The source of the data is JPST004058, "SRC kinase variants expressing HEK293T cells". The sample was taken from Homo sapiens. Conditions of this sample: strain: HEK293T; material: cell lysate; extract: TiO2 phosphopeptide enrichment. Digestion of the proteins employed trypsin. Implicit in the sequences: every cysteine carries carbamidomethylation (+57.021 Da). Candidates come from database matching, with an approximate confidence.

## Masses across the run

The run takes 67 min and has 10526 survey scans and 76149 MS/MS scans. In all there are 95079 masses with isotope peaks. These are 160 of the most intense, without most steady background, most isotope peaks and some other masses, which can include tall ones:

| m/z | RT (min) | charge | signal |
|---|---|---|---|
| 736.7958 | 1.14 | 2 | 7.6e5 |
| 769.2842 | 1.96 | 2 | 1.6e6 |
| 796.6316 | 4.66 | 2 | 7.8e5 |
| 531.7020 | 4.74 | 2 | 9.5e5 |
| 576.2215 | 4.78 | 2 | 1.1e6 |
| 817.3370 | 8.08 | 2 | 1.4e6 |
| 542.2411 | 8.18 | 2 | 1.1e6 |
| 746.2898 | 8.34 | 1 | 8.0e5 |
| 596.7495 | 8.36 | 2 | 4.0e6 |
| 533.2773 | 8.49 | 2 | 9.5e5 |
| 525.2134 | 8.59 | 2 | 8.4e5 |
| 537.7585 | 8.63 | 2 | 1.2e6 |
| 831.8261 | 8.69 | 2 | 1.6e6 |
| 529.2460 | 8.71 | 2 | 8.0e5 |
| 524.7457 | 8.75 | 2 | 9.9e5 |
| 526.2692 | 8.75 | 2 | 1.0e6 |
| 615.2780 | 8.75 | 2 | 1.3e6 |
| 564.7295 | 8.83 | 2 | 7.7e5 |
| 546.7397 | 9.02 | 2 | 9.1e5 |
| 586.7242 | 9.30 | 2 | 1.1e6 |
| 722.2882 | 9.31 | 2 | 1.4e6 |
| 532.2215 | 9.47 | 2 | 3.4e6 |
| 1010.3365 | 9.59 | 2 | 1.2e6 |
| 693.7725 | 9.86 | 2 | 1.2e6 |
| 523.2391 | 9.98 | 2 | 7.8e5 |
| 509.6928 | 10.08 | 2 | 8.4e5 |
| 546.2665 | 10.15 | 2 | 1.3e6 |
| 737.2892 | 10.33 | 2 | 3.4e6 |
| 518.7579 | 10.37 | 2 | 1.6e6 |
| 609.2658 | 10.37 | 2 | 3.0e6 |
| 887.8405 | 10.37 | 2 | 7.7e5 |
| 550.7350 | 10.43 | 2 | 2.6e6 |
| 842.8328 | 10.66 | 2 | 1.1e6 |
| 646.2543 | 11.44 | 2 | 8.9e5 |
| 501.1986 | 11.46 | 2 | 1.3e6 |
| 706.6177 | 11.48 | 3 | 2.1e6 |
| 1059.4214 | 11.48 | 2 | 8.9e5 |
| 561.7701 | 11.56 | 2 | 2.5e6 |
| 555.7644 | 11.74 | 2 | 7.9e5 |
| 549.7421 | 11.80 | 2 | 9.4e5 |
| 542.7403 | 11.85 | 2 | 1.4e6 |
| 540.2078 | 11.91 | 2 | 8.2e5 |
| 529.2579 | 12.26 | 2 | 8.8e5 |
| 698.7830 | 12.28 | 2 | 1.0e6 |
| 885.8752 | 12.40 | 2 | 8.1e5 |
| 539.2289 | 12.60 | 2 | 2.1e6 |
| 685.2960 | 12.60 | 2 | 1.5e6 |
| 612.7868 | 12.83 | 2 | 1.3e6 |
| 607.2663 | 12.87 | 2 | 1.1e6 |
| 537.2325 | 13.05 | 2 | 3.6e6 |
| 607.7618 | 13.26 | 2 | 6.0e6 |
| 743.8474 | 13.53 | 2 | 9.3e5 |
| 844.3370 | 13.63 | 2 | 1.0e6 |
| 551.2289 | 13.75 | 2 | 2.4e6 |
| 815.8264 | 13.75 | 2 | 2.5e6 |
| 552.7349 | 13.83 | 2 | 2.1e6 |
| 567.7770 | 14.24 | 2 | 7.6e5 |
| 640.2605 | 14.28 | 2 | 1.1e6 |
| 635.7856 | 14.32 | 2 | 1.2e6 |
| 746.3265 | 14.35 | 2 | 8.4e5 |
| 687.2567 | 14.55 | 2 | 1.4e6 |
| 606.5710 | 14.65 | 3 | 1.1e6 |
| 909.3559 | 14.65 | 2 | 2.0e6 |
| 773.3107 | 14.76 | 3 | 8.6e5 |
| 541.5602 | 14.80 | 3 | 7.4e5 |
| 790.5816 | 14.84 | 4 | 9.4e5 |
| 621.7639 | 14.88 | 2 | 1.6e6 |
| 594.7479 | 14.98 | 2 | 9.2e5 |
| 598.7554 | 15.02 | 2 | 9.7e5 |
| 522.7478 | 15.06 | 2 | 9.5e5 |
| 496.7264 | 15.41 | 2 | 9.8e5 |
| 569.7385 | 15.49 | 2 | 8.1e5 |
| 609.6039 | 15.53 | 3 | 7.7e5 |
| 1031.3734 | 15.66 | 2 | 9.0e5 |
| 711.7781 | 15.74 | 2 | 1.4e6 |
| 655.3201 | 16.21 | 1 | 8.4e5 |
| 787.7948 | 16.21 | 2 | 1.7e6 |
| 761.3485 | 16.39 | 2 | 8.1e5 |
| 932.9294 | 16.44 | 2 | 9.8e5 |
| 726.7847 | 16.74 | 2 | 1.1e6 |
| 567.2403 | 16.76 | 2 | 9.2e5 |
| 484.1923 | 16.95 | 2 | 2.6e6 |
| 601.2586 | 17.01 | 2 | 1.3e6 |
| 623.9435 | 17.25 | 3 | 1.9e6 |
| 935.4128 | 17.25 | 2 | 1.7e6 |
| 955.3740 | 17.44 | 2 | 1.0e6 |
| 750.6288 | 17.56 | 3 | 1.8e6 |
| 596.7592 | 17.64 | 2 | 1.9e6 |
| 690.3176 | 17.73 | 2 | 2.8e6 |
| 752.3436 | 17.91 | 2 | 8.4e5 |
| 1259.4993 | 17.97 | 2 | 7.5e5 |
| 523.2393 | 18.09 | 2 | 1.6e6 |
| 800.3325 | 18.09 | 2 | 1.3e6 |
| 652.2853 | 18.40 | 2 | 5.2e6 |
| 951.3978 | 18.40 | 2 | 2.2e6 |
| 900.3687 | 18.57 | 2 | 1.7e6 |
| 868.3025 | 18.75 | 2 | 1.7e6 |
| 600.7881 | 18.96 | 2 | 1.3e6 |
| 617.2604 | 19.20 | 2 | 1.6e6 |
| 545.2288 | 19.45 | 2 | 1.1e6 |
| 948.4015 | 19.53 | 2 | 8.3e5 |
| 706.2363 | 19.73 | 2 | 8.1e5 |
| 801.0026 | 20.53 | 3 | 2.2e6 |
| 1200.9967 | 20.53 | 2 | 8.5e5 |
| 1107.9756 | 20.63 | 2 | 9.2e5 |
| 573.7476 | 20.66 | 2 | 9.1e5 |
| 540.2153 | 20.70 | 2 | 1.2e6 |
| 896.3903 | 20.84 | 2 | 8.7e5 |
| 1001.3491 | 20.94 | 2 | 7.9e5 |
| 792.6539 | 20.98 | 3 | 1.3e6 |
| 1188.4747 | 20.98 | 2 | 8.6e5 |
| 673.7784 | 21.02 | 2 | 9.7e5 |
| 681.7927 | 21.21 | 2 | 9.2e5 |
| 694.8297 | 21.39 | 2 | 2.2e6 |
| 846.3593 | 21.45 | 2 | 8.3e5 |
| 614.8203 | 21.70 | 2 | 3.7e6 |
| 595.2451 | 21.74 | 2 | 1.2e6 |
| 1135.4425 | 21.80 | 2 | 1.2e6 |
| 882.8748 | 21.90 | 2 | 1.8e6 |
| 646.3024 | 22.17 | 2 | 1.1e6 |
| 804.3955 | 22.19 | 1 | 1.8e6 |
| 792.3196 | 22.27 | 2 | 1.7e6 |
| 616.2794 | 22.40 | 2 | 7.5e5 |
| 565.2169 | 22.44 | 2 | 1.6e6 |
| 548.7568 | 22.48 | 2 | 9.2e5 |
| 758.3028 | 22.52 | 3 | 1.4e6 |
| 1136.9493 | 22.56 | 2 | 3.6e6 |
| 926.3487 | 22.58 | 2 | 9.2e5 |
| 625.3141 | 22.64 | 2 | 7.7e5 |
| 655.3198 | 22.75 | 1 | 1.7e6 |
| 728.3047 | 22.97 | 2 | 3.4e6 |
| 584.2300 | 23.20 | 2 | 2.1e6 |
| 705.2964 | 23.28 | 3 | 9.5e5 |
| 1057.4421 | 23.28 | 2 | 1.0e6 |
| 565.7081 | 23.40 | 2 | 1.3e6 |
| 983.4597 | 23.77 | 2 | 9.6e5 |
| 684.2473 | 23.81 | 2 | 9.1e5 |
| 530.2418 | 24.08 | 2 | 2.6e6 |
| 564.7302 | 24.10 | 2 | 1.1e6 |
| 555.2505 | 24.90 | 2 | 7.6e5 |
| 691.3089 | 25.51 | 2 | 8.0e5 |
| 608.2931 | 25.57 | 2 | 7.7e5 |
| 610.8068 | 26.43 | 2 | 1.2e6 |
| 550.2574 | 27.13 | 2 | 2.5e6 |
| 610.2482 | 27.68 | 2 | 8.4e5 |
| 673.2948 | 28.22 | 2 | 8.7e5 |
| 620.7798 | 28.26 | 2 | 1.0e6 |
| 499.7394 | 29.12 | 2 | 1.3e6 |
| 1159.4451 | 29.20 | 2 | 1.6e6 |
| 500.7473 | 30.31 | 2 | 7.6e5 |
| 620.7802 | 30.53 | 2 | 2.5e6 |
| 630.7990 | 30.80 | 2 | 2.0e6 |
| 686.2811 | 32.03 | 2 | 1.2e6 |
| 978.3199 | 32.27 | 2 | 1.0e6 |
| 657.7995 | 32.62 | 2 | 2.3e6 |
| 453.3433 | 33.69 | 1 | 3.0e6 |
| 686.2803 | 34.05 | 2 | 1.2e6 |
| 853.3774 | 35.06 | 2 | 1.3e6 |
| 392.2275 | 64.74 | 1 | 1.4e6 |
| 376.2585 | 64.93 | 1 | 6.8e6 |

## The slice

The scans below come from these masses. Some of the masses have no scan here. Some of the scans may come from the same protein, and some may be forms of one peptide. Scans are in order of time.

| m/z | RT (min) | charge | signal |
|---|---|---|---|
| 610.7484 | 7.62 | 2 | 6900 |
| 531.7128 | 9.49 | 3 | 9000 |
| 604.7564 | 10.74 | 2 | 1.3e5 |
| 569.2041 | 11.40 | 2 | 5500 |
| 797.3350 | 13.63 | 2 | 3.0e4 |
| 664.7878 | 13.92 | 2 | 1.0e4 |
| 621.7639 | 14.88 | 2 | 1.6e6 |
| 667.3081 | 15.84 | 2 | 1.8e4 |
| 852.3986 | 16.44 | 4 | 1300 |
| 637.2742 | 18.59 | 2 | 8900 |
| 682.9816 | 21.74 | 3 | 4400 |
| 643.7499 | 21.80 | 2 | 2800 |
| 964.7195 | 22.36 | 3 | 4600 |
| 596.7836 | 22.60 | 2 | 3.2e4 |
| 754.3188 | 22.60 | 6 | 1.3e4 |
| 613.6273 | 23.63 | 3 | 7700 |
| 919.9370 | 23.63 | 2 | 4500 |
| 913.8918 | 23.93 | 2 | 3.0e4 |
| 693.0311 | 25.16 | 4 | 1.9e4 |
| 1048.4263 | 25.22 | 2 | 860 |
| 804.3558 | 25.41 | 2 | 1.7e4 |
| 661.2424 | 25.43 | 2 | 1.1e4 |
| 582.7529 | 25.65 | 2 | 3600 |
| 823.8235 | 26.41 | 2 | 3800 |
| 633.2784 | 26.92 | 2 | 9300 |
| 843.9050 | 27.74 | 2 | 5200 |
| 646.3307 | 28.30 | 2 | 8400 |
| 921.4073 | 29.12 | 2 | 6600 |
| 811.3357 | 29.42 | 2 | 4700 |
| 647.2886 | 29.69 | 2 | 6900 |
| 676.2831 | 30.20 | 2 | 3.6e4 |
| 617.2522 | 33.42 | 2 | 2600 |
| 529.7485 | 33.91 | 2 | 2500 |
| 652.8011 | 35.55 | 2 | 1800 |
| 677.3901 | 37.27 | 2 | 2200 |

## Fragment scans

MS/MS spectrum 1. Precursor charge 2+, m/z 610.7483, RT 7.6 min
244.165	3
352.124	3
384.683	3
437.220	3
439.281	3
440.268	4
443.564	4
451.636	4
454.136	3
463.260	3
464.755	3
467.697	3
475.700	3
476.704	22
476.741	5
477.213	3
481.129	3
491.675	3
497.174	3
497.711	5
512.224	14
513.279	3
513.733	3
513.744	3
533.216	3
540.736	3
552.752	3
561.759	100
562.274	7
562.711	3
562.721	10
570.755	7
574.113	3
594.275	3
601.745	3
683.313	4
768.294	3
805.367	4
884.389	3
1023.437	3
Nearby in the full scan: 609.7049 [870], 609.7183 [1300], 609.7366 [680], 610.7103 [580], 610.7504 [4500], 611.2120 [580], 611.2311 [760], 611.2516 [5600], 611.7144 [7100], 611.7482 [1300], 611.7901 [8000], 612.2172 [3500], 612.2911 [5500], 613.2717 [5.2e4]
Candidate peptides:
1. VAS[Phospho]AEY[Phospho]HRK (confidence 99%)
Source protein: Mortality factor 4-like protein 2 (MORF4L2, Q15014)
Peak labels:
p-H3PO4++: 561.759
y7-H3PO4++: 476.704
y8-H3PO4++: 512.224
y4: 683.313
y3: 440.268
y8-H3PO4: 1023.437
p-H2O++: 601.745

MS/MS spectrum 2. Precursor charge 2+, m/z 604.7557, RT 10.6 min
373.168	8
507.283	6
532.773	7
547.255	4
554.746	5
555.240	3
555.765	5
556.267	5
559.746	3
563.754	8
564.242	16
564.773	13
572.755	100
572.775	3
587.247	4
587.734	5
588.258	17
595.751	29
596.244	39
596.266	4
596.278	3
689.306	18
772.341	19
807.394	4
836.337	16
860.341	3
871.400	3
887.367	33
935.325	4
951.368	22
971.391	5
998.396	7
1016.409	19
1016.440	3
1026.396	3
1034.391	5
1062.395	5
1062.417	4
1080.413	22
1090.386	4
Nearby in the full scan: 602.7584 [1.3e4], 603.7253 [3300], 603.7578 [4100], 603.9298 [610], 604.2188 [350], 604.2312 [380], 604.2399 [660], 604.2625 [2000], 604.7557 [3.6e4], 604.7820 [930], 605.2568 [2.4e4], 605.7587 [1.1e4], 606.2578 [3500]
Candidate peptides:
1. KEDM[Oxidation]TY[Phospho]AVR (confidence 99%)
Source protein: Serine/arginine-rich splicing factor 1 (SRSF1, Q07955)
Peak labels:
p-CH4SO++: 572.755
p-NH3++: 596.244
y7-CH4SO: 887.367
p-H2O++: 595.751
y8: 1080.413
y7: 951.368
y8-CH4SO: 1016.409
y6-CH4SO: 772.341
y5: 689.306
y4: 588.258
y6: 836.337
b3: 373.168
p-H3PO4++ iso1: 556.267
b8: 1034.391
p-H3PO4++: 555.765
y8-H2O: 1062.395
b7: 935.325

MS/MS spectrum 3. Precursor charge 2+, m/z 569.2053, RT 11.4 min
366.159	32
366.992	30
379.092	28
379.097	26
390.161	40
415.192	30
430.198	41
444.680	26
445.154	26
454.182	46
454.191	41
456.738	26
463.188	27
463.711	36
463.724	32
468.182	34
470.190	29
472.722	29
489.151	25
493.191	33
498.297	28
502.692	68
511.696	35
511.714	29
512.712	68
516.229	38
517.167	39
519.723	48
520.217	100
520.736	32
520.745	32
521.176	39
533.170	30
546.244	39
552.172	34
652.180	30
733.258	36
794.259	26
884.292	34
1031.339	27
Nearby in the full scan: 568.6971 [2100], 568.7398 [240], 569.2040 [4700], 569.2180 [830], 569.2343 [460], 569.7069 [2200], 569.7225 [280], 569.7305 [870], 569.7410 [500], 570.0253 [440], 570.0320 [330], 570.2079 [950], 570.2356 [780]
Candidate peptides:
1. NDS[Phospho]Y[Phospho]TLHK (confidence 65%)
2. NDSY[Phospho]T[Phospho]LHK (confidence 15%)
3. NDS[Phospho]YT[Phospho]LHK (confidence 10%)
Source protein: 26S proteasome regulatory subunit 8 (PSMC5, P62195)
Peak labels (best match):
p-H3PO4++: 520.217
y4: 498.297
y7-H3PO4++: 463.188

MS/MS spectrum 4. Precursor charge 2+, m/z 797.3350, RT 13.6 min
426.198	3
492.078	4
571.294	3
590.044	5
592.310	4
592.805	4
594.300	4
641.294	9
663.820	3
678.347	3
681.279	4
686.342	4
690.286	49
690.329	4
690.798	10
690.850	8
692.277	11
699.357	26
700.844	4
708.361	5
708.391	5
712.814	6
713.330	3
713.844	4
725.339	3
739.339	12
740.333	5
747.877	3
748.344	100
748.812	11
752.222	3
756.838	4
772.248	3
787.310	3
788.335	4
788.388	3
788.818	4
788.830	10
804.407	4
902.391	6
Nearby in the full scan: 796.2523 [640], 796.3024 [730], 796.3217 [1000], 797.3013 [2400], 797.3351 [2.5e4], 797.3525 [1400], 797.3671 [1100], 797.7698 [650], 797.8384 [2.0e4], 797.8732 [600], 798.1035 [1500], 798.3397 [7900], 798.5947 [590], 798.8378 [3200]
Candidate peptides:
1. VDGPRS[Phospho]PSYGRS[Phospho]R (confidence 20%)
2. VDGPRS[Phospho]PSY[Phospho]GRSR (confidence 20%)
3. VDGPRS[Phospho]PS[Phospho]YGRSR (confidence 20%)
4. none of these (confidence 40%)
Source protein: Serine/arginine-rich splicing factor 1 (SRSF1, Q07955), if the peptide is right
Peak labels (best match):
p-H3PO4++: 748.344
y11++: 690.286
b6: 692.277
y11-H3PO4++: 641.294
y7: 902.391
y7-H3PO4: 804.407
y11-H2O++: 681.279
p-H2O++: 788.335
b6-H3PO4: 594.300
p-NH3++: 788.818
y6-H2O: 787.310

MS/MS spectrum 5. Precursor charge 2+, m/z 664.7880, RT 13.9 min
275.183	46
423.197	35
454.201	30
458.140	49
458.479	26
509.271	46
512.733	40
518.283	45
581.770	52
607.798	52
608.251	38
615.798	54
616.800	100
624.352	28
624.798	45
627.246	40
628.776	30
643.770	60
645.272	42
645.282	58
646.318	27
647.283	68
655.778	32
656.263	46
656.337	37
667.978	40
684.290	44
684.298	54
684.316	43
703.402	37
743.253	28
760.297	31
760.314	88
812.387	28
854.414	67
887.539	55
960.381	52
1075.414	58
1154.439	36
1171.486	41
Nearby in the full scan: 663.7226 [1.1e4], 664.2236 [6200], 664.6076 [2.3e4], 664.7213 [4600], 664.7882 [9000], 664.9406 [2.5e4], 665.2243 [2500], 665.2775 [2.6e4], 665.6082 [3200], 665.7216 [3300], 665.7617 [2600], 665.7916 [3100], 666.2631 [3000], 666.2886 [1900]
Candidate peptides:
1. PRDAEDAVY[Phospho]GR (confidence 99%)
Source protein: Serine/arginine-rich splicing factor 1 (SRSF1, Q07955)
Peak labels:
b8: 854.414
y9: 1075.414
p-H3PO4++: 615.798
b6: 684.298
y8: 960.381
y3-NH3: 458.140
p-NH3++: 656.263
y5: 645.272
b10: 1154.439
b4-NH3: 423.197
p-H2O++: 655.778
y6: 760.297

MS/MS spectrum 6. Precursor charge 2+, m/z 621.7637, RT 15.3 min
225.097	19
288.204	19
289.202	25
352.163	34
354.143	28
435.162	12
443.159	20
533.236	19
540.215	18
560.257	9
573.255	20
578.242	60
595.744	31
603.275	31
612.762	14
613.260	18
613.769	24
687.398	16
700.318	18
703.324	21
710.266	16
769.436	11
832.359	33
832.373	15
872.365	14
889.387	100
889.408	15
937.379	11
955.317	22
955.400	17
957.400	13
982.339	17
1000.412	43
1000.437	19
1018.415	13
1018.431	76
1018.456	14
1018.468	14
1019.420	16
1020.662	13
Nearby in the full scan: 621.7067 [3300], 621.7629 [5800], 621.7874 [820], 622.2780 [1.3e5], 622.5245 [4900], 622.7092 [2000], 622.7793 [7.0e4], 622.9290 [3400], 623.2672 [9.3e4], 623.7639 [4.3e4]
Candidate peptides:
1. SHEGETAY[Phospho]IR (confidence 99%)
Source protein: Serine/arginine-rich splicing factor 1 (SRSF1, Q07955)
Peak labels:
y7: 889.387
y8: 1018.431
y9++: 578.242
y8-H2O: 1000.412
y5++: 352.163
y6: 832.359
b3: 354.143
b8: 955.317
y5: 703.324
b2: 225.097
y2: 288.204
p-H2O++ iso1: 613.260
b5: 540.215
y7-NH3: 872.365
p-H2O++: 612.762

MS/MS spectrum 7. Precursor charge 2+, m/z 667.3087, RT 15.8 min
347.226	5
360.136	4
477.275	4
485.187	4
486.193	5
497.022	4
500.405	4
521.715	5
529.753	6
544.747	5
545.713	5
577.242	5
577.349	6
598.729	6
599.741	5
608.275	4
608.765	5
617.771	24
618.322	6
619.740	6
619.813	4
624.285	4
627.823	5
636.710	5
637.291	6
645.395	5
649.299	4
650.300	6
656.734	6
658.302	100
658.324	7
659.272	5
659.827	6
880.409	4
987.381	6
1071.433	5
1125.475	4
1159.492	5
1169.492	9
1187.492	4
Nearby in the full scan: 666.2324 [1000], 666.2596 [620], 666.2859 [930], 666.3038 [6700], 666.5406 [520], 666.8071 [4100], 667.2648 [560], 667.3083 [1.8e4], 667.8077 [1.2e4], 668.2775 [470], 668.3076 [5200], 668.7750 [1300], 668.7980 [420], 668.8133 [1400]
Candidate peptides: no confident match

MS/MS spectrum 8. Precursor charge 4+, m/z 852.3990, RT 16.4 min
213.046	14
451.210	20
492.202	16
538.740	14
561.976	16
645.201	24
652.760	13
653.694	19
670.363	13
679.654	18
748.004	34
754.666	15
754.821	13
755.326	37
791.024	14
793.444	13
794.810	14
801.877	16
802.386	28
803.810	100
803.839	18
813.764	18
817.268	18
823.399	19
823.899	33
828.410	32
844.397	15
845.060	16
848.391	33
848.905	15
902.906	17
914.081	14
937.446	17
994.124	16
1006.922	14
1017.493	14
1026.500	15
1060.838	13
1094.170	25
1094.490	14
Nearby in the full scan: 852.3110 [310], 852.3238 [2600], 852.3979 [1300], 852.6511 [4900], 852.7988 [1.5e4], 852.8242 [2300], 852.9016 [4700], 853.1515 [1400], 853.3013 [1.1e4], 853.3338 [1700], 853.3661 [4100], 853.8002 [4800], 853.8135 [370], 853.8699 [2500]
Candidate peptides:
1. KTEAPAAPAAQETKS[Phospho]DGAPASDSKPGSSEAAPSSK (confidence 45%)
2. KT[Phospho]EAPAAPAAQETKSDGAPASDSKPGSSEAAPSSK (confidence 10%)
3. KTEAPAAPAAQET[Phospho]KSDGAPASDSKPGSSEAAPSSK (confidence 5%)
4. none of these (confidence 40%)
Source protein: Brain acid soluble protein 1 (BASP1, P80723), if the peptide is right
Peak labels (best match):
y23+++: 748.004
y18-H2O++: 828.410
b18++: 902.906
y17++: 801.877
b23+++: 754.666
y11: 1017.493
y24+++: 791.024
y21++: 1006.922

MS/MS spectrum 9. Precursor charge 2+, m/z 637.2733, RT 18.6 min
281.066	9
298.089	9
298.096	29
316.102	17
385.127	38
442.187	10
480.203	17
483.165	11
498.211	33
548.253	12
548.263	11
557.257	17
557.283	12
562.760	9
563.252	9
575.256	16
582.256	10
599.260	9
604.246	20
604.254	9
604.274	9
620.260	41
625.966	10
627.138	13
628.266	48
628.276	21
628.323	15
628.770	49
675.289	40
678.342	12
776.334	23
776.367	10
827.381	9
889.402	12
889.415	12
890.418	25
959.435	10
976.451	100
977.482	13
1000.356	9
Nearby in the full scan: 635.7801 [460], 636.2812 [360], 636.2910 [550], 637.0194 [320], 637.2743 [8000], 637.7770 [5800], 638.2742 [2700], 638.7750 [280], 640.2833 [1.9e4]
Candidate peptides:
1. CHSLTASY[Phospho]VR (confidence 99%)
Source protein: General transcription and DNA repair factor IIH helicase subunit XPD (ERCC2, P18074)
Peak labels:
y8: 976.451
p-H2O++ iso1: 628.770
p-H2O++: 628.266
y5: 675.289
b3: 385.127
b4: 498.211
b2: 298.096
y6: 776.334
y4: 604.246
y9++: 557.257
b4-H2O: 480.203
y9-H2O++: 548.253
y7: 889.415
b8: 1000.356
b5: 599.260

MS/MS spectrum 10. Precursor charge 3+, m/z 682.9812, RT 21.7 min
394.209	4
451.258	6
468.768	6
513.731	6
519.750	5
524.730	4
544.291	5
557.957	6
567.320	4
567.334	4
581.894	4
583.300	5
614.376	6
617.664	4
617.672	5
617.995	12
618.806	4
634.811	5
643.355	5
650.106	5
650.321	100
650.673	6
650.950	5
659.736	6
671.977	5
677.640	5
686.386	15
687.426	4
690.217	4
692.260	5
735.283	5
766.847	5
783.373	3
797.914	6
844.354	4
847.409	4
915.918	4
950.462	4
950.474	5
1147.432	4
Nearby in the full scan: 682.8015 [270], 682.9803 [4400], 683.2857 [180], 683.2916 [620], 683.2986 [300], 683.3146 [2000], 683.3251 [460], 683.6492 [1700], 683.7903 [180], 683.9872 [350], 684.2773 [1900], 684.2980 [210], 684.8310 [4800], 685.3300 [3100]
Candidate peptides:
1. KQQS[Phospho]IAGS[Phospho]ADSKPIDVSR (confidence 55%)
2. none of these (confidence 45%)
Source protein: Aminoacyl tRNA synthase complex-interacting multifunctional protein 1 (AIMP1, Q12904), if the peptide is right
Peak labels:
p-H3PO4+++: 650.321
y6: 686.386
y8++: 451.258
y10++: 544.291
b5-H3PO4: 567.320
b10-H3PO4++: 524.730

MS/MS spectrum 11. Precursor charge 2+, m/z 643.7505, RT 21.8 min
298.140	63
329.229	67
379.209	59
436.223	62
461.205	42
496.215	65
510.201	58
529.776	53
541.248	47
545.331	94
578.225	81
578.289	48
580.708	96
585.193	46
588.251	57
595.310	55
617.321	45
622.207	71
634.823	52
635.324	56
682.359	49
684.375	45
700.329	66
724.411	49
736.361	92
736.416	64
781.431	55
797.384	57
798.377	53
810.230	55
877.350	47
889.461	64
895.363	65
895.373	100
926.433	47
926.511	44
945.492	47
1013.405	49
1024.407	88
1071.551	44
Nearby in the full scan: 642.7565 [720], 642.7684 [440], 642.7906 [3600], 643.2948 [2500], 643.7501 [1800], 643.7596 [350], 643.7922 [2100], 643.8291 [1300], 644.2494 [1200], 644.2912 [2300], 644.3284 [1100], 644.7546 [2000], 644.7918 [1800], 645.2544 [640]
Candidate peptides:
1. MMEDGINS[Phospho]PGR (confidence 90%)
Source protein: Isoform 3 of Hyccin (HYCC1, Q9BYI3-3)
Peak labels:
y9: 1024.407
y10++: 578.225
y8: 895.363
y8-H3PO4: 797.384
y7-H3PO4: 682.359
y8-H2O: 877.350
y9-H3PO4: 926.433

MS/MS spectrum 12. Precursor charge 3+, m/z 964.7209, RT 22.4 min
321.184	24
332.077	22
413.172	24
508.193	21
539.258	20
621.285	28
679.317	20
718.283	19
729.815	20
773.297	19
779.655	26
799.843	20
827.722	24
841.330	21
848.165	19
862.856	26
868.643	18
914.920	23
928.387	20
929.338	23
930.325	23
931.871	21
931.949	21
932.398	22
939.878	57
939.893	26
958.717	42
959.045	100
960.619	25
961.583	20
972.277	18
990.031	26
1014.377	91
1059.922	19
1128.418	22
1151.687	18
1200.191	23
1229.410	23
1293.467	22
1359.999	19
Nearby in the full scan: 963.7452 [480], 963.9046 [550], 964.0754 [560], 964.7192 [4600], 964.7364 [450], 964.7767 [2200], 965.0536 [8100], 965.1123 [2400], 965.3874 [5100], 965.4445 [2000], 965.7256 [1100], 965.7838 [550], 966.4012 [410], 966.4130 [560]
Candidate peptides:
1. RGPNYTSGY[Phospho]GTNSELSNPS[Phospho]ETESER (confidence 20%)
2. RGPNY[Phospho]TSGYGTNSELSNPS[Phospho]ETESER (confidence 15%)
3. none of these (confidence 65%)
Source protein: RNA-binding protein FXR1 (FXR1, P51114), if the peptide is right
Peak labels (best match):
p-NH3+++: 959.045
y8: 1014.377
p-H2O+++: 958.717
y5: 621.285
b17++: 939.893
y9: 1128.418
y24-NH3++: 1359.999
b13++: 718.283

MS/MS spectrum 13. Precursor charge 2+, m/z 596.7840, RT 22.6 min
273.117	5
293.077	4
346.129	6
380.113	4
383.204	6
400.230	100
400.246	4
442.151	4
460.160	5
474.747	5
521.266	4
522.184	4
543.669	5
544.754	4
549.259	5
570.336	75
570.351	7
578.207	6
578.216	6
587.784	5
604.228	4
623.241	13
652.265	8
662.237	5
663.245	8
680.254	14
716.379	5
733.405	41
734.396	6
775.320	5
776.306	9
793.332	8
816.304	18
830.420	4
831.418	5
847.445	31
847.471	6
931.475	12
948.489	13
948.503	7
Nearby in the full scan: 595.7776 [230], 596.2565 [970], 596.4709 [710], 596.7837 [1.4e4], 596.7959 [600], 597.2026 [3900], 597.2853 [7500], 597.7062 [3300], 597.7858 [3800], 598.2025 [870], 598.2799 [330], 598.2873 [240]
Candidate peptides:
1. DETNYGIPQR (confidence 99%)
Source protein: Small ribosomal subunit protein RACK1 (RACK1, P63244)
Peak labels:
y3: 400.230
y5: 570.336
y6: 733.405
y7: 847.445
b6: 680.254
y8: 948.489
b5: 623.241
y8-NH3: 931.475
b7-NH3: 776.306
b7: 793.332
y3-NH3: 383.204
b3: 346.129
b4: 460.160
b7-H2O: 775.320
y6-NH3: 716.379
b6-H2O: 662.237
y8++: 474.747
p-H2O++: 587.784
y7-NH3: 830.420
b4-H2O: 442.151

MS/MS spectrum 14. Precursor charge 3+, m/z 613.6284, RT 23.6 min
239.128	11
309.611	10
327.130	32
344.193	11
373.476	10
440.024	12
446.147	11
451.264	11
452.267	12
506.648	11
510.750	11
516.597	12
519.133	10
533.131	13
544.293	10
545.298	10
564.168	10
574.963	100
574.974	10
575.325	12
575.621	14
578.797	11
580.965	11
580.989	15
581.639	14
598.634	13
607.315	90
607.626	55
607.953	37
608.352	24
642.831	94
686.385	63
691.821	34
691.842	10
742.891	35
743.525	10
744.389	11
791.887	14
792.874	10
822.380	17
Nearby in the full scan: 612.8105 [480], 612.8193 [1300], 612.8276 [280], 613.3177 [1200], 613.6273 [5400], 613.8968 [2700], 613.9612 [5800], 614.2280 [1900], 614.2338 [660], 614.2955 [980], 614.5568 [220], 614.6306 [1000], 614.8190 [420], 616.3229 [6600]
Candidate peptides:
1. QQSIAGS[Phospho]ADSKPIDVSR (confidence 85%)
2. none of these (confidence 15%)
Source protein: Aminoacyl tRNA synthase complex-interacting multifunctional protein 1 (AIMP1, Q12904)
Peak labels:
y13-H3PO4++: 642.831
y12-H3PO4++: 607.315
y6: 686.385
p-H2O+++: 607.626
p-NH3+++: 607.953
y15-H3PO4++: 742.891
y13++: 691.821
b3-NH3: 327.130
y15++: 791.887
p-H3PO4+++: 580.965
y3-NH3: 344.193
y11-H3PO4++: 578.797
y8++: 451.264
y10++: 544.293

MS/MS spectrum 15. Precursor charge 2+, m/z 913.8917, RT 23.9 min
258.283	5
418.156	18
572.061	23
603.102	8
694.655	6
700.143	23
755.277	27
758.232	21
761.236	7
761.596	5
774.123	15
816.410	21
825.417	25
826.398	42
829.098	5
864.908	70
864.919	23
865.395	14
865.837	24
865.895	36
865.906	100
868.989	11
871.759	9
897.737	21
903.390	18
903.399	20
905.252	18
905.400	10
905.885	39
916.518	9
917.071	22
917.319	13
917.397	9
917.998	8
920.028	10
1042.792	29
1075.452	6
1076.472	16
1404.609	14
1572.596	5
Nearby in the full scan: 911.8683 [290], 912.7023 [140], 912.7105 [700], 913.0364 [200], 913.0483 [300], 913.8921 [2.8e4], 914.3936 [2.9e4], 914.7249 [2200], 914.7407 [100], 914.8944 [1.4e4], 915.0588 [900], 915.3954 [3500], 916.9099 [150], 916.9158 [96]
Candidate peptides:
1. RVS[Phospho]ISEGDDKIEY[Phospho]R (confidence 80%)
2. RVSIS[Phospho]EGDDKIEY[Phospho]R (confidence 5%)
Source protein: rRNA 2'-O-methyltransferase fibrillarin (FBL, P22087)
Peak labels (best match):
p-H3PO4++: 864.908
b8-H3PO4: 826.398
y6: 903.399
y2: 418.156
y11: 1404.609
y8: 1075.452

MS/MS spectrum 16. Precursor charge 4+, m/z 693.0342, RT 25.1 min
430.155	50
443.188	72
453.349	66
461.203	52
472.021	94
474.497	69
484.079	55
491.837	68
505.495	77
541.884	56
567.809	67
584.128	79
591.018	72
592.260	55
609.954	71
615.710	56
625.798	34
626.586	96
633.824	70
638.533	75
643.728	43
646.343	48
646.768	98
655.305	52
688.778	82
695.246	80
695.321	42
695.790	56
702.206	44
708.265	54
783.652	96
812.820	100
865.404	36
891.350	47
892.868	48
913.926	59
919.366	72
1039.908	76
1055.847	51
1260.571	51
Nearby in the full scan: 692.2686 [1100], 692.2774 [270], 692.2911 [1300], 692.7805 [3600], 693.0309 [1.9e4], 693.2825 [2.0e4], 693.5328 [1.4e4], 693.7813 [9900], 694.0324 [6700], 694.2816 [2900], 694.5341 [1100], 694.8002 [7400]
Candidate peptides: unknown

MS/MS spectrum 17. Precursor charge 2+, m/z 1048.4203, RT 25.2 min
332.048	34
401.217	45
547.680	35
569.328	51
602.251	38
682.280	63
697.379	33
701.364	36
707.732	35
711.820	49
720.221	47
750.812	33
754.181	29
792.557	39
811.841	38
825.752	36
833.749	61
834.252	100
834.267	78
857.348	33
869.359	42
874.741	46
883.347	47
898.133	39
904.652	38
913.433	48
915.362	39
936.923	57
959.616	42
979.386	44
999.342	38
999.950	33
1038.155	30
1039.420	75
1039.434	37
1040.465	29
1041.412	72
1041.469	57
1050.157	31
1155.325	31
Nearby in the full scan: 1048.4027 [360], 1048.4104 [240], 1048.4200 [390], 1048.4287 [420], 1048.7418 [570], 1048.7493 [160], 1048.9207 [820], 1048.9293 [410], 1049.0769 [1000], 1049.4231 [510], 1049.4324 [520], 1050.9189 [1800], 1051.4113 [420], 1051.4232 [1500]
Candidate peptides:
1. MTQNPNY[Phospho]Y[Phospho]NLQGISHR (confidence 35%)
2. MTQNPNYY[Phospho]NLQGIS[Phospho]HR (confidence 10%)
3. MT[Phospho]QNPNY[Phospho]YNLQGISHR (confidence 5%)
4. MTQNPNY[Phospho]YNLQGIS[Phospho]HR (confidence 5%)
5. none of these (confidence 45%)
Source protein: U5 small nuclear ribonucleoprotein 200 kDa helicase (SNRNP200, O75643), if the peptide is right
Peak labels (best match):
p-H2O++: 1039.420
y6: 697.379
b8-NH3: 1155.325

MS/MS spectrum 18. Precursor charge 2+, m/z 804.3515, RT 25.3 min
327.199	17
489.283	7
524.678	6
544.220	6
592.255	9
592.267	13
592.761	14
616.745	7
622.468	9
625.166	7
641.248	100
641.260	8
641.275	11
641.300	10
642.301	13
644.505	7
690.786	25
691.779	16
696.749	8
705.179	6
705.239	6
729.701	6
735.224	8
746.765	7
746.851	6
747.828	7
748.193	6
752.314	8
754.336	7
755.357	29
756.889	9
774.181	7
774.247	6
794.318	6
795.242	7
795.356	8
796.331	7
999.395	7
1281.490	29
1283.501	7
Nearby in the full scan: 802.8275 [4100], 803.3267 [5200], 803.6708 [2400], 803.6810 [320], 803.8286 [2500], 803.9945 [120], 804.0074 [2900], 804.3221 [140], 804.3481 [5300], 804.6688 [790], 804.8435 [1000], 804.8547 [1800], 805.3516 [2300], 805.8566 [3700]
Candidate peptides:
1. NLVPGES[Phospho]VY[Phospho]GEKR (confidence 90%)
Source protein: rRNA 2'-O-methyltransferase fibrillarin (FBL, P22087)
Peak labels:
y10++: 641.248
y10: 1281.490
p-H3PO4++: 755.357
y11++: 690.786
b3: 327.199
y10-H3PO4++: 592.267
p-H2O++: 795.356
y4: 489.283

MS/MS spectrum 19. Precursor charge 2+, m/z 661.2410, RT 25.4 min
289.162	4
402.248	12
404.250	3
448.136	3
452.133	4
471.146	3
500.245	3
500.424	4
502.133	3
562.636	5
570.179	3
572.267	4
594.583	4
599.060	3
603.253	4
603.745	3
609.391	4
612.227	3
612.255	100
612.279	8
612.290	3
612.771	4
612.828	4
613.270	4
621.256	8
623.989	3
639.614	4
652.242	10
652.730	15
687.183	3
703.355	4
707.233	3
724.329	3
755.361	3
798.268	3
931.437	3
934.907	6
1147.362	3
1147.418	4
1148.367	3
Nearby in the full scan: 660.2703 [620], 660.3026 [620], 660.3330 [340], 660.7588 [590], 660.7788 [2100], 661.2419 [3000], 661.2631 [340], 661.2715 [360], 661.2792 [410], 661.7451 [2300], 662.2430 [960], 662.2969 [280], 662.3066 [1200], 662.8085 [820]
Candidate peptides:
1. HAY[Phospho]S[Phospho]WDINR (confidence 99%)
Source protein: Nuclear pore complex protein Nup133 (NUP133, Q8WUM0)
Peak labels:
p-H3PO4++: 612.255
p-NH3++: 652.730
y3: 402.248
p-H2O++: 652.242
b3: 452.133
y5: 703.355
y2: 289.162
b5-H3PO4: 707.233
b8 iso1: 1148.367
y4-NH3: 500.245
b8: 1147.362

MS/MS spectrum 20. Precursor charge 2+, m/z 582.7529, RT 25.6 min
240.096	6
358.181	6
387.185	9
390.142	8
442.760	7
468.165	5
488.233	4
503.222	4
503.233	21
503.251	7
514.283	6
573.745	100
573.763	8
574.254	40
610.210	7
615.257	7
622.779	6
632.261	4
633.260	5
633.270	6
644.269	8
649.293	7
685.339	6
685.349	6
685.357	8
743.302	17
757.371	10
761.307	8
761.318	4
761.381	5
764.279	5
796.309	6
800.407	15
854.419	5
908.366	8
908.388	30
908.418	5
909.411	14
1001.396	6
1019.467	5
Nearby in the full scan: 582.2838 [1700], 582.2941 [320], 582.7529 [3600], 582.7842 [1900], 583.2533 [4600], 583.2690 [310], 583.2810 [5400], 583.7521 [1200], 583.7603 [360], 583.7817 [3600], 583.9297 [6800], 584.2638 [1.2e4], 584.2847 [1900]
Candidate peptides:
1. QQFEELY[Phospho]K (confidence 99%)
Source protein: Nucleoporin NUP188 (NUP188, Q5SRE5)
Peak labels:
p-H2O++: 573.745
y6: 908.388
y5-H2O: 743.302
y5: 761.307
y2: 390.142
b5-H2O: 644.269
b2-NH3: 240.096
y3: 503.222
y4: 632.261

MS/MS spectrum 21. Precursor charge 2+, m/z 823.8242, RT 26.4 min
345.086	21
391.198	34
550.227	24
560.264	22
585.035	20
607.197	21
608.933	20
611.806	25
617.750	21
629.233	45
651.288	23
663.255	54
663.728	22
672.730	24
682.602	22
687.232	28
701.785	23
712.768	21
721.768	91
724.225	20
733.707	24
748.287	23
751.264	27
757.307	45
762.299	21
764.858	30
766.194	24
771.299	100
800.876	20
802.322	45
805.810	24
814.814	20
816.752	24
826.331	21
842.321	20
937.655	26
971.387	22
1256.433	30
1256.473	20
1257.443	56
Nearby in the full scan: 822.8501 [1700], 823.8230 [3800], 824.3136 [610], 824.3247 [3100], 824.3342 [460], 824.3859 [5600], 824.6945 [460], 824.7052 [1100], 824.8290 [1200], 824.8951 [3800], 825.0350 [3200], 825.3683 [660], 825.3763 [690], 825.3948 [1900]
Candidate peptides: not identified

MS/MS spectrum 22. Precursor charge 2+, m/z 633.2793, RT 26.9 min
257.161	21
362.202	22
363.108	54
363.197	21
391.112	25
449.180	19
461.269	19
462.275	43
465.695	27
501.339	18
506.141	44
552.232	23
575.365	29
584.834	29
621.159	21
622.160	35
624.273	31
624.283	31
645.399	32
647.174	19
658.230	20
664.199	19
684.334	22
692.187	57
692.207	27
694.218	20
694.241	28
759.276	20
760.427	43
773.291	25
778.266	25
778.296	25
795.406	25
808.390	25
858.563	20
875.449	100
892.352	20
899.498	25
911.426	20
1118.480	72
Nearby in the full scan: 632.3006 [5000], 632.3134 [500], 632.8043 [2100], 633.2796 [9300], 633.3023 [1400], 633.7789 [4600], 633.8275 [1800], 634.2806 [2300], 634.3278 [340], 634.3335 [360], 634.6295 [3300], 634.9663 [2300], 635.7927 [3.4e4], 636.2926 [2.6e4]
Candidate peptides:
1. FY[Phospho]DDAIVSQK (confidence 99%)
Source protein: U5 small nuclear ribonucleoprotein 200 kDa helicase (SNRNP200, O75643)
Peak labels:
y8: 875.449
y9: 1118.480
b5: 692.187
a2: 363.108
b3: 506.141
y7: 760.427
y6: 645.399
p-H2O++: 624.273
b2: 391.112
y3: 362.202
b4: 621.159
y2-H2O: 257.161
a5: 664.199
y4: 461.269

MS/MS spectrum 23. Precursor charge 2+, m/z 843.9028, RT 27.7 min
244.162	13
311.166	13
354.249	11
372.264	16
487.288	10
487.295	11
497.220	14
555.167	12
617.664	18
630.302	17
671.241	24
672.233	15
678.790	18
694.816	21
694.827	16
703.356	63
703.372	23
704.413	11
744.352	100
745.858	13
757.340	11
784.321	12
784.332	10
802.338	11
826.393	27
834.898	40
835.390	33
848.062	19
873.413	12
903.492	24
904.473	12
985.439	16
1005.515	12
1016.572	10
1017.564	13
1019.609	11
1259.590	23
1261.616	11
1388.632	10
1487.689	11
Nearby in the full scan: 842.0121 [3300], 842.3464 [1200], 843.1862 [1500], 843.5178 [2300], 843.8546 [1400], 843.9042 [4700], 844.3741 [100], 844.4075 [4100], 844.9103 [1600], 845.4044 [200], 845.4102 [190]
Candidate peptides:
1. AQVEY[Phospho]LSISEDPKK (confidence 99%)
Source protein: Protein MMS22-like (MMS22L, Q6ZRQ5)
Peak labels:
y12++: 744.352
y6: 703.356
p-H2O++: 834.898
p-NH3++: 835.390
b5: 671.241
y8: 903.492
y10: 1259.590
y11++: 694.816
y10++: 630.302
y3: 372.264
y3-H2O: 354.249
y12: 1487.689
y4: 487.288
y11: 1388.632
b6: 784.332
y9: 1016.572

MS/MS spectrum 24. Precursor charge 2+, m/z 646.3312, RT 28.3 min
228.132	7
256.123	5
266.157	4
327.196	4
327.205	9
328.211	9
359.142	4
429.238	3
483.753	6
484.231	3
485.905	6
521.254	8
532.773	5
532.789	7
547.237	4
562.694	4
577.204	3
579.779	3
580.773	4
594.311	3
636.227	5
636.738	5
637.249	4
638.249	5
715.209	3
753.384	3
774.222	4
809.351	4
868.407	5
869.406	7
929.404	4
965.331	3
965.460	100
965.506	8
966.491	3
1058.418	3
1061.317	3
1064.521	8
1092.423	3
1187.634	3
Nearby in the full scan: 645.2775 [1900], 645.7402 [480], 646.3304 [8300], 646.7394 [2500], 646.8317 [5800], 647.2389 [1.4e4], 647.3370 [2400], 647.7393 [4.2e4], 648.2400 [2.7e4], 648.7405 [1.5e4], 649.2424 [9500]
Against scan 18, this peptide measures about 316.04 Da lighter. Shared peaks include scan 18's b3. Moved by the same mass, divided by the ion's charge: that scan's y10 to 965.460 (y9 here), y11++ to 532.773 (y10++ here).
Candidate peptides:
1. NLVPGESVYGEK (confidence 90%)
Source protein: rRNA 2'-O-methyltransferase fibrillarin (FBL, P22087)
Peak labels:
y9: 965.460
b3: 327.205
y10: 1064.521
b2: 228.132
y10++: 532.773
y8: 868.407

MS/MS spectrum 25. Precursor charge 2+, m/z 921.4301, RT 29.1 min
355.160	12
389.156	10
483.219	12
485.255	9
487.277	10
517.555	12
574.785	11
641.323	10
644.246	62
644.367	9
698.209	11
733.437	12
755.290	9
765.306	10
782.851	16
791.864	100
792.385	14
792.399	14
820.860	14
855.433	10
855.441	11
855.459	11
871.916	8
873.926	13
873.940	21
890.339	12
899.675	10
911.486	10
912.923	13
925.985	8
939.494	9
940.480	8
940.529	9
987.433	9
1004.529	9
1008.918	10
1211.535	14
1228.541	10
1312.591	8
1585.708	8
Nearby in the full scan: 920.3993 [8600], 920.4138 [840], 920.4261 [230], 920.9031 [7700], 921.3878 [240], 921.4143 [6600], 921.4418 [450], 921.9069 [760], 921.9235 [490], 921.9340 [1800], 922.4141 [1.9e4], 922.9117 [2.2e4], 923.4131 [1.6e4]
Candidate peptides:
1. MKPQEQLTLEPY[Phospho]ER (confidence 90%)
Source protein: rRNA 2'-O-methyltransferase fibrillarin (FBL, P22087)
Peak labels:
y12++: 791.864
y4: 644.246
y12-H2O++: 782.851
y9-NH3: 1211.535
p-NH3++: 912.923
int. PQE: 355.160
int. PQEQ: 483.219
b7: 855.441
b4: 485.255

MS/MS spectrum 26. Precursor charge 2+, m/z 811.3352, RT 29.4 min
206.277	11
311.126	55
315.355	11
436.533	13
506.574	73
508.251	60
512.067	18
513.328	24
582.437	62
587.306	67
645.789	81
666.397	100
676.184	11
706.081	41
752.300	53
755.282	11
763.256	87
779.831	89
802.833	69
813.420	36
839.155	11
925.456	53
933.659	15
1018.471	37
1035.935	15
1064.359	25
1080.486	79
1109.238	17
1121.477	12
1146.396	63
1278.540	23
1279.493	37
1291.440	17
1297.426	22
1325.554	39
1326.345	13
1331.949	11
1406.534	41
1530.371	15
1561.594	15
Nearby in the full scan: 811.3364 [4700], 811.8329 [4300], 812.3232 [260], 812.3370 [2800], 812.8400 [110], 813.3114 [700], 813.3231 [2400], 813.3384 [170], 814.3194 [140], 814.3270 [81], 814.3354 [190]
Candidate peptides:
1. KSEIEY[Phospho]Y[Phospho]AM[Oxidation]LAK (confidence 90%)
Source protein: Large ribosomal subunit protein eL30 (RPL30, P62888)
Peak labels:
p-NH3++: 802.833
b5: 587.306
y8-H2O: 1146.396
y10: 1406.534
b9: 1291.440

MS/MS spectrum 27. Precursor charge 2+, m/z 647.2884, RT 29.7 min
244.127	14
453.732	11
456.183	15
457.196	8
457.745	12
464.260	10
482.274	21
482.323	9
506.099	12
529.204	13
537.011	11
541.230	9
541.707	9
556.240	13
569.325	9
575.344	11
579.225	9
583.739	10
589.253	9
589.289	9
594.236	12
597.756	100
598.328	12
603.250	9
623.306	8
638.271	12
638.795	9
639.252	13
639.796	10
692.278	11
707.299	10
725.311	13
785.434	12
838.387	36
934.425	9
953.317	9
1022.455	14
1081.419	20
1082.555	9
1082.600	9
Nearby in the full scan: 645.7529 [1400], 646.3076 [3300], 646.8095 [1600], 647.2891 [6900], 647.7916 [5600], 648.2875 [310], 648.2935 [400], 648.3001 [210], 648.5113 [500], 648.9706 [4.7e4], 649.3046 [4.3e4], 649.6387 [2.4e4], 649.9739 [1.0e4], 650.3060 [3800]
Candidate peptides:
1. VLY[Phospho]LY[Phospho]PTHK (confidence 99%)
Source protein: Zinc finger CCCH-type with G patch domain-containing protein (ZGPAT, Q8N5A5)
Peak labels:
y8++: 597.756
y6: 838.387
y4: 482.274
y7: 1081.419
y5: 725.311
y4-H2O: 464.260
y5-H2O: 707.299

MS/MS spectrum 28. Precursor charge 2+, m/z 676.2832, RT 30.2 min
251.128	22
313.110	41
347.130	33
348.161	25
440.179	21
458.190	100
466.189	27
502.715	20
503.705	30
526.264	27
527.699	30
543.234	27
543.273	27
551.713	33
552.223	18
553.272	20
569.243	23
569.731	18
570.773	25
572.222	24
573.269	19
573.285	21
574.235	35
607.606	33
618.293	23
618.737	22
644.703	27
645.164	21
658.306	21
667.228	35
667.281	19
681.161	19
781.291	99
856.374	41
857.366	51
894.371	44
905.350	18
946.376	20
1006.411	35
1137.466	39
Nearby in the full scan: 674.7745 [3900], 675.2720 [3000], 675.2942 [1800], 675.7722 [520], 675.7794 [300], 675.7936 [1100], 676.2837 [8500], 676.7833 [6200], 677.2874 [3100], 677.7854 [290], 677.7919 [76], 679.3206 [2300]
Candidate peptides:
1. VDDQIY[Phospho]SEFR (confidence 90%)
Source protein: Protein PBDC1 (PBDC1, Q9BVG4)
Peak labels:
b4: 458.190
y5: 781.291
y6: 894.371
y8: 1137.466
y8++: 569.243
b4-H2O: 440.179
b5-H2O: 553.272
y7-H2O++: 502.715
p-H2O++: 667.281

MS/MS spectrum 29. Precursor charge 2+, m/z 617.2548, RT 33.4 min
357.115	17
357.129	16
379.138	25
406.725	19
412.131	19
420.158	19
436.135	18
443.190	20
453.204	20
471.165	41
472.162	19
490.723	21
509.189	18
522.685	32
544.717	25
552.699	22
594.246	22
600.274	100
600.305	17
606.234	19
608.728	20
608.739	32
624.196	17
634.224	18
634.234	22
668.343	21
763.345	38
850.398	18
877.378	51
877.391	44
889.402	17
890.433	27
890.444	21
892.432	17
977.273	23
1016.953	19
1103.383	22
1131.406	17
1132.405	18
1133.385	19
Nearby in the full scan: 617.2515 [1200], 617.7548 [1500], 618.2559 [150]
Candidate peptides:
1. LY[Phospho]NYFYDR (confidence 99%)
Source protein: Aurora kinase B (AURKB, Q96GD4)
Peak labels:
y4: 600.274
y6: 877.378
b3: 471.165
y5: 763.345
p-NH3++: 608.739
y7-NH3: 1103.383
y3: 453.204
b4: 634.224
b2: 357.115

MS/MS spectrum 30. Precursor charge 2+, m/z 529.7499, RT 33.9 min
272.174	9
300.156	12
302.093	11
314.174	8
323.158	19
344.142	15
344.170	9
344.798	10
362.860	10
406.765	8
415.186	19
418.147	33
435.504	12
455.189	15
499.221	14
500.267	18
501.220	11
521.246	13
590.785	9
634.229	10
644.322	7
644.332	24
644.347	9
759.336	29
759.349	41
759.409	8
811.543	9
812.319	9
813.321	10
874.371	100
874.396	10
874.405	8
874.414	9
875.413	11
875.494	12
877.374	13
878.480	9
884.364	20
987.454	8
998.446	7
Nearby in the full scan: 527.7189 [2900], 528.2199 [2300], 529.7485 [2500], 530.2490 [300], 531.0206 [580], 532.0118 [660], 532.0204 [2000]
Candidate peptides:
1. ALDDIIY[Phospho]R (confidence 99%)
Source protein: Isoform 3 of Hyccin (HYCC1, Q9BYI3-3) (or a close relative)
Peak labels:
y6: 874.371
y5: 759.349
y2: 418.147
b7: 884.364
b4: 415.186
p-NH3++: 521.246
b3: 300.156
y7: 987.454
y4: 644.322

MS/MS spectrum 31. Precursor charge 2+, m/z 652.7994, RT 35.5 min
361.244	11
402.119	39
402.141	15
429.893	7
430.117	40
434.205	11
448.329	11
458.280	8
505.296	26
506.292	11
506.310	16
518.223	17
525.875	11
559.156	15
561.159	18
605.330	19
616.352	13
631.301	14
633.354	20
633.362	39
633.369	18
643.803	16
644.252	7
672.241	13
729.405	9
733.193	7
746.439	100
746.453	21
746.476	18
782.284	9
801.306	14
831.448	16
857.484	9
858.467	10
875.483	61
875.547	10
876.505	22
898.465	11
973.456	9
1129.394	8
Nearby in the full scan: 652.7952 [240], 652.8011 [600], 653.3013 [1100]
Candidate peptides:
1. Y[Phospho]WELQGSTLK (confidence 99%)
Source protein: Lysine-specific demethylase 5B (KDM5B, Q9UGL1)
Peak labels:
y7: 746.439
y8: 875.483
b2: 430.117
a2: 402.119
y5: 505.296
y6: 633.354
b3: 559.156
b4: 672.241
y3: 361.244
y7-NH3: 729.405
b5-H2O: 782.284

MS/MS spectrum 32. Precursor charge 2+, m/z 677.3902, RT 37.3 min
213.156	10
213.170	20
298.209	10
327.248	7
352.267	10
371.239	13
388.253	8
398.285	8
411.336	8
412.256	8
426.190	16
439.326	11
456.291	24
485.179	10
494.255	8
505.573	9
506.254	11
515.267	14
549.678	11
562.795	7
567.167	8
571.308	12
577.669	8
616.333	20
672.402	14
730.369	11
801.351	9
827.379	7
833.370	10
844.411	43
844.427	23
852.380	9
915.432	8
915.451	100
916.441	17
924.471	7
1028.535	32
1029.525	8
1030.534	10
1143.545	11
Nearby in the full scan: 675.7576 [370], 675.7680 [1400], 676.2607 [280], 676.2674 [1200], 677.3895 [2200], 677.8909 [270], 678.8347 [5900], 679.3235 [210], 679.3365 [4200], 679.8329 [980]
Candidate peptides:
1. LVILANNCPALR (confidence 99%)
Source protein: Large ribosomal subunit protein eL30 (RPL30, P62888)
Peak labels:
y8: 915.451
y7: 844.411
y9: 1028.535
y4: 456.291
y5: 616.333
y10++: 571.308
y9-NH3++: 506.254
y6: 730.369
b4: 439.326
b2: 213.156
a4: 411.336
int. ILAN: 412.256
y10-NH3++: 562.795
y7-NH3: 827.379

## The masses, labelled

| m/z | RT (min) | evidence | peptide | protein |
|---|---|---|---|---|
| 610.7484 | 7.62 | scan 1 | VAS[Phospho]AEY[Phospho]HRK | MORF4L2 |
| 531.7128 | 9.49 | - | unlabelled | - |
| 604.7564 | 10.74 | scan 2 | KEDM[Oxidation]TY[Phospho]AVR | SRSF1 |
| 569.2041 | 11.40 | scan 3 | NDS[Phospho]Y[Phospho]TLHK (site uncertain) | PSMC5 |
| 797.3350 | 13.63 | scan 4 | VDGPRS[Phospho]PSYGRS[Phospho]R (only a guess) | SRSF1, if the peptide is right |
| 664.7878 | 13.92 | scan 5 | PRDAEDAVY[Phospho]GR | SRSF1 |
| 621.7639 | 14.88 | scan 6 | SHEGETAY[Phospho]IR | SRSF1 |
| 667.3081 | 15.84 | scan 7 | unlabelled | - |
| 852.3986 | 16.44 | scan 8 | KTEAPAAPAAQETKS[Phospho]DGAPASDSKPGSSEAAPSSK (only a guess) | BASP1, if the peptide is right |
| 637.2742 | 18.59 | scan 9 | CHSLTASY[Phospho]VR | ERCC2 |
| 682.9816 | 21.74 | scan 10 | KQQS[Phospho]IAGS[Phospho]ADSKPIDVSR (uncertain) | AIMP1, if the peptide is right |
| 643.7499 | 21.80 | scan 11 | MMEDGINS[Phospho]PGR | HYCC1 |
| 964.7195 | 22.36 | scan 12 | RGPNYTSGY[Phospho]GTNSELSNPS[Phospho]ETESER (only a guess) | FXR1, if the peptide is right |
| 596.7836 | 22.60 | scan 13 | DETNYGIPQR | RACK1 |
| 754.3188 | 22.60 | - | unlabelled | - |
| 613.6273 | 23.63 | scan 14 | QQSIAGS[Phospho]ADSKPIDVSR | AIMP1 |
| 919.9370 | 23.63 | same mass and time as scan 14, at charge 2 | QQSIAGS[Phospho]ADSKPIDVSR | AIMP1 |
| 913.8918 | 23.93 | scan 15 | RVS[Phospho]ISEGDDKIEY[Phospho]R (site uncertain) | FBL |
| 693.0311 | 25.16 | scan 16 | unlabelled | - |
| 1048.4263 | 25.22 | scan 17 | MTQNPNY[Phospho]Y[Phospho]NLQGISHR (only a guess) | SNRNP200, if the peptide is right |
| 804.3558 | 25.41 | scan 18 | NLVPGES[Phospho]VY[Phospho]GEKR | FBL |
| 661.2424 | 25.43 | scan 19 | HAY[Phospho]S[Phospho]WDINR | NUP133 |
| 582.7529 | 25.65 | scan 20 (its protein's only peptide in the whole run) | QQFEELY[Phospho]K | NUP188 (rests on one peptide) |
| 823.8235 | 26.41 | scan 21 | unlabelled | - |
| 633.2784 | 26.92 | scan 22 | FY[Phospho]DDAIVSQK | SNRNP200 |
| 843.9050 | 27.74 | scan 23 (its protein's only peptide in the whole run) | AQVEY[Phospho]LSISEDPKK | MMS22L (rests on one peptide) |
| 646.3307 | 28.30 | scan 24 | NLVPGESVYGEK | FBL |
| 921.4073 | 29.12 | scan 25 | MKPQEQLTLEPY[Phospho]ER | FBL |
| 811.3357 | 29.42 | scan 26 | KSEIEY[Phospho]Y[Phospho]AM[Oxidation]LAK | RPL30 |
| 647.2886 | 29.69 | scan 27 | VLY[Phospho]LY[Phospho]PTHK | ZGPAT |
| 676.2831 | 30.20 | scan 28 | VDDQIY[Phospho]SEFR | PBDC1 |
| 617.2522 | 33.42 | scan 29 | LY[Phospho]NYFYDR | AURKB |
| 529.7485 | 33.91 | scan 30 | ALDDIIY[Phospho]R | HYCC1 (or a close relative) |
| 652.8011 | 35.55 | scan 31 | Y[Phospho]WELQGSTLK | KDM5B |
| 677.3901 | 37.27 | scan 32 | LVILANNCPALR | RPL30 |

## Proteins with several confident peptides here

- Scans 2, 5 and 6: 3 peptides of Serine/arginine-rich splicing factor 1 (SRSF1, Q07955). These scans cover residues 64-74, 165-173 and 182-191 of its 248 residues. Scan 4 may belong here too.
- Scans 11 and 30: 2 peptides of Isoform 3 of Hyccin (HYCC1, Q9BYI3-3). These scans cover residues 259-266 and 406-416 of its 419 residues. 1 of the peptides could also come from a close relative.
- Scans 15, 18, 24 and 25: 4 peptides of rRNA 2'-O-methyltransferase fibrillarin (FBL, P22087). These scans cover residues 110-135 and 291-304 of its 321 residues.
- Scans 26 and 32: 2 peptides of Large ribosomal subunit protein eL30 (RPL30, P62888). These scans cover residues 45-68 of its 115 residues.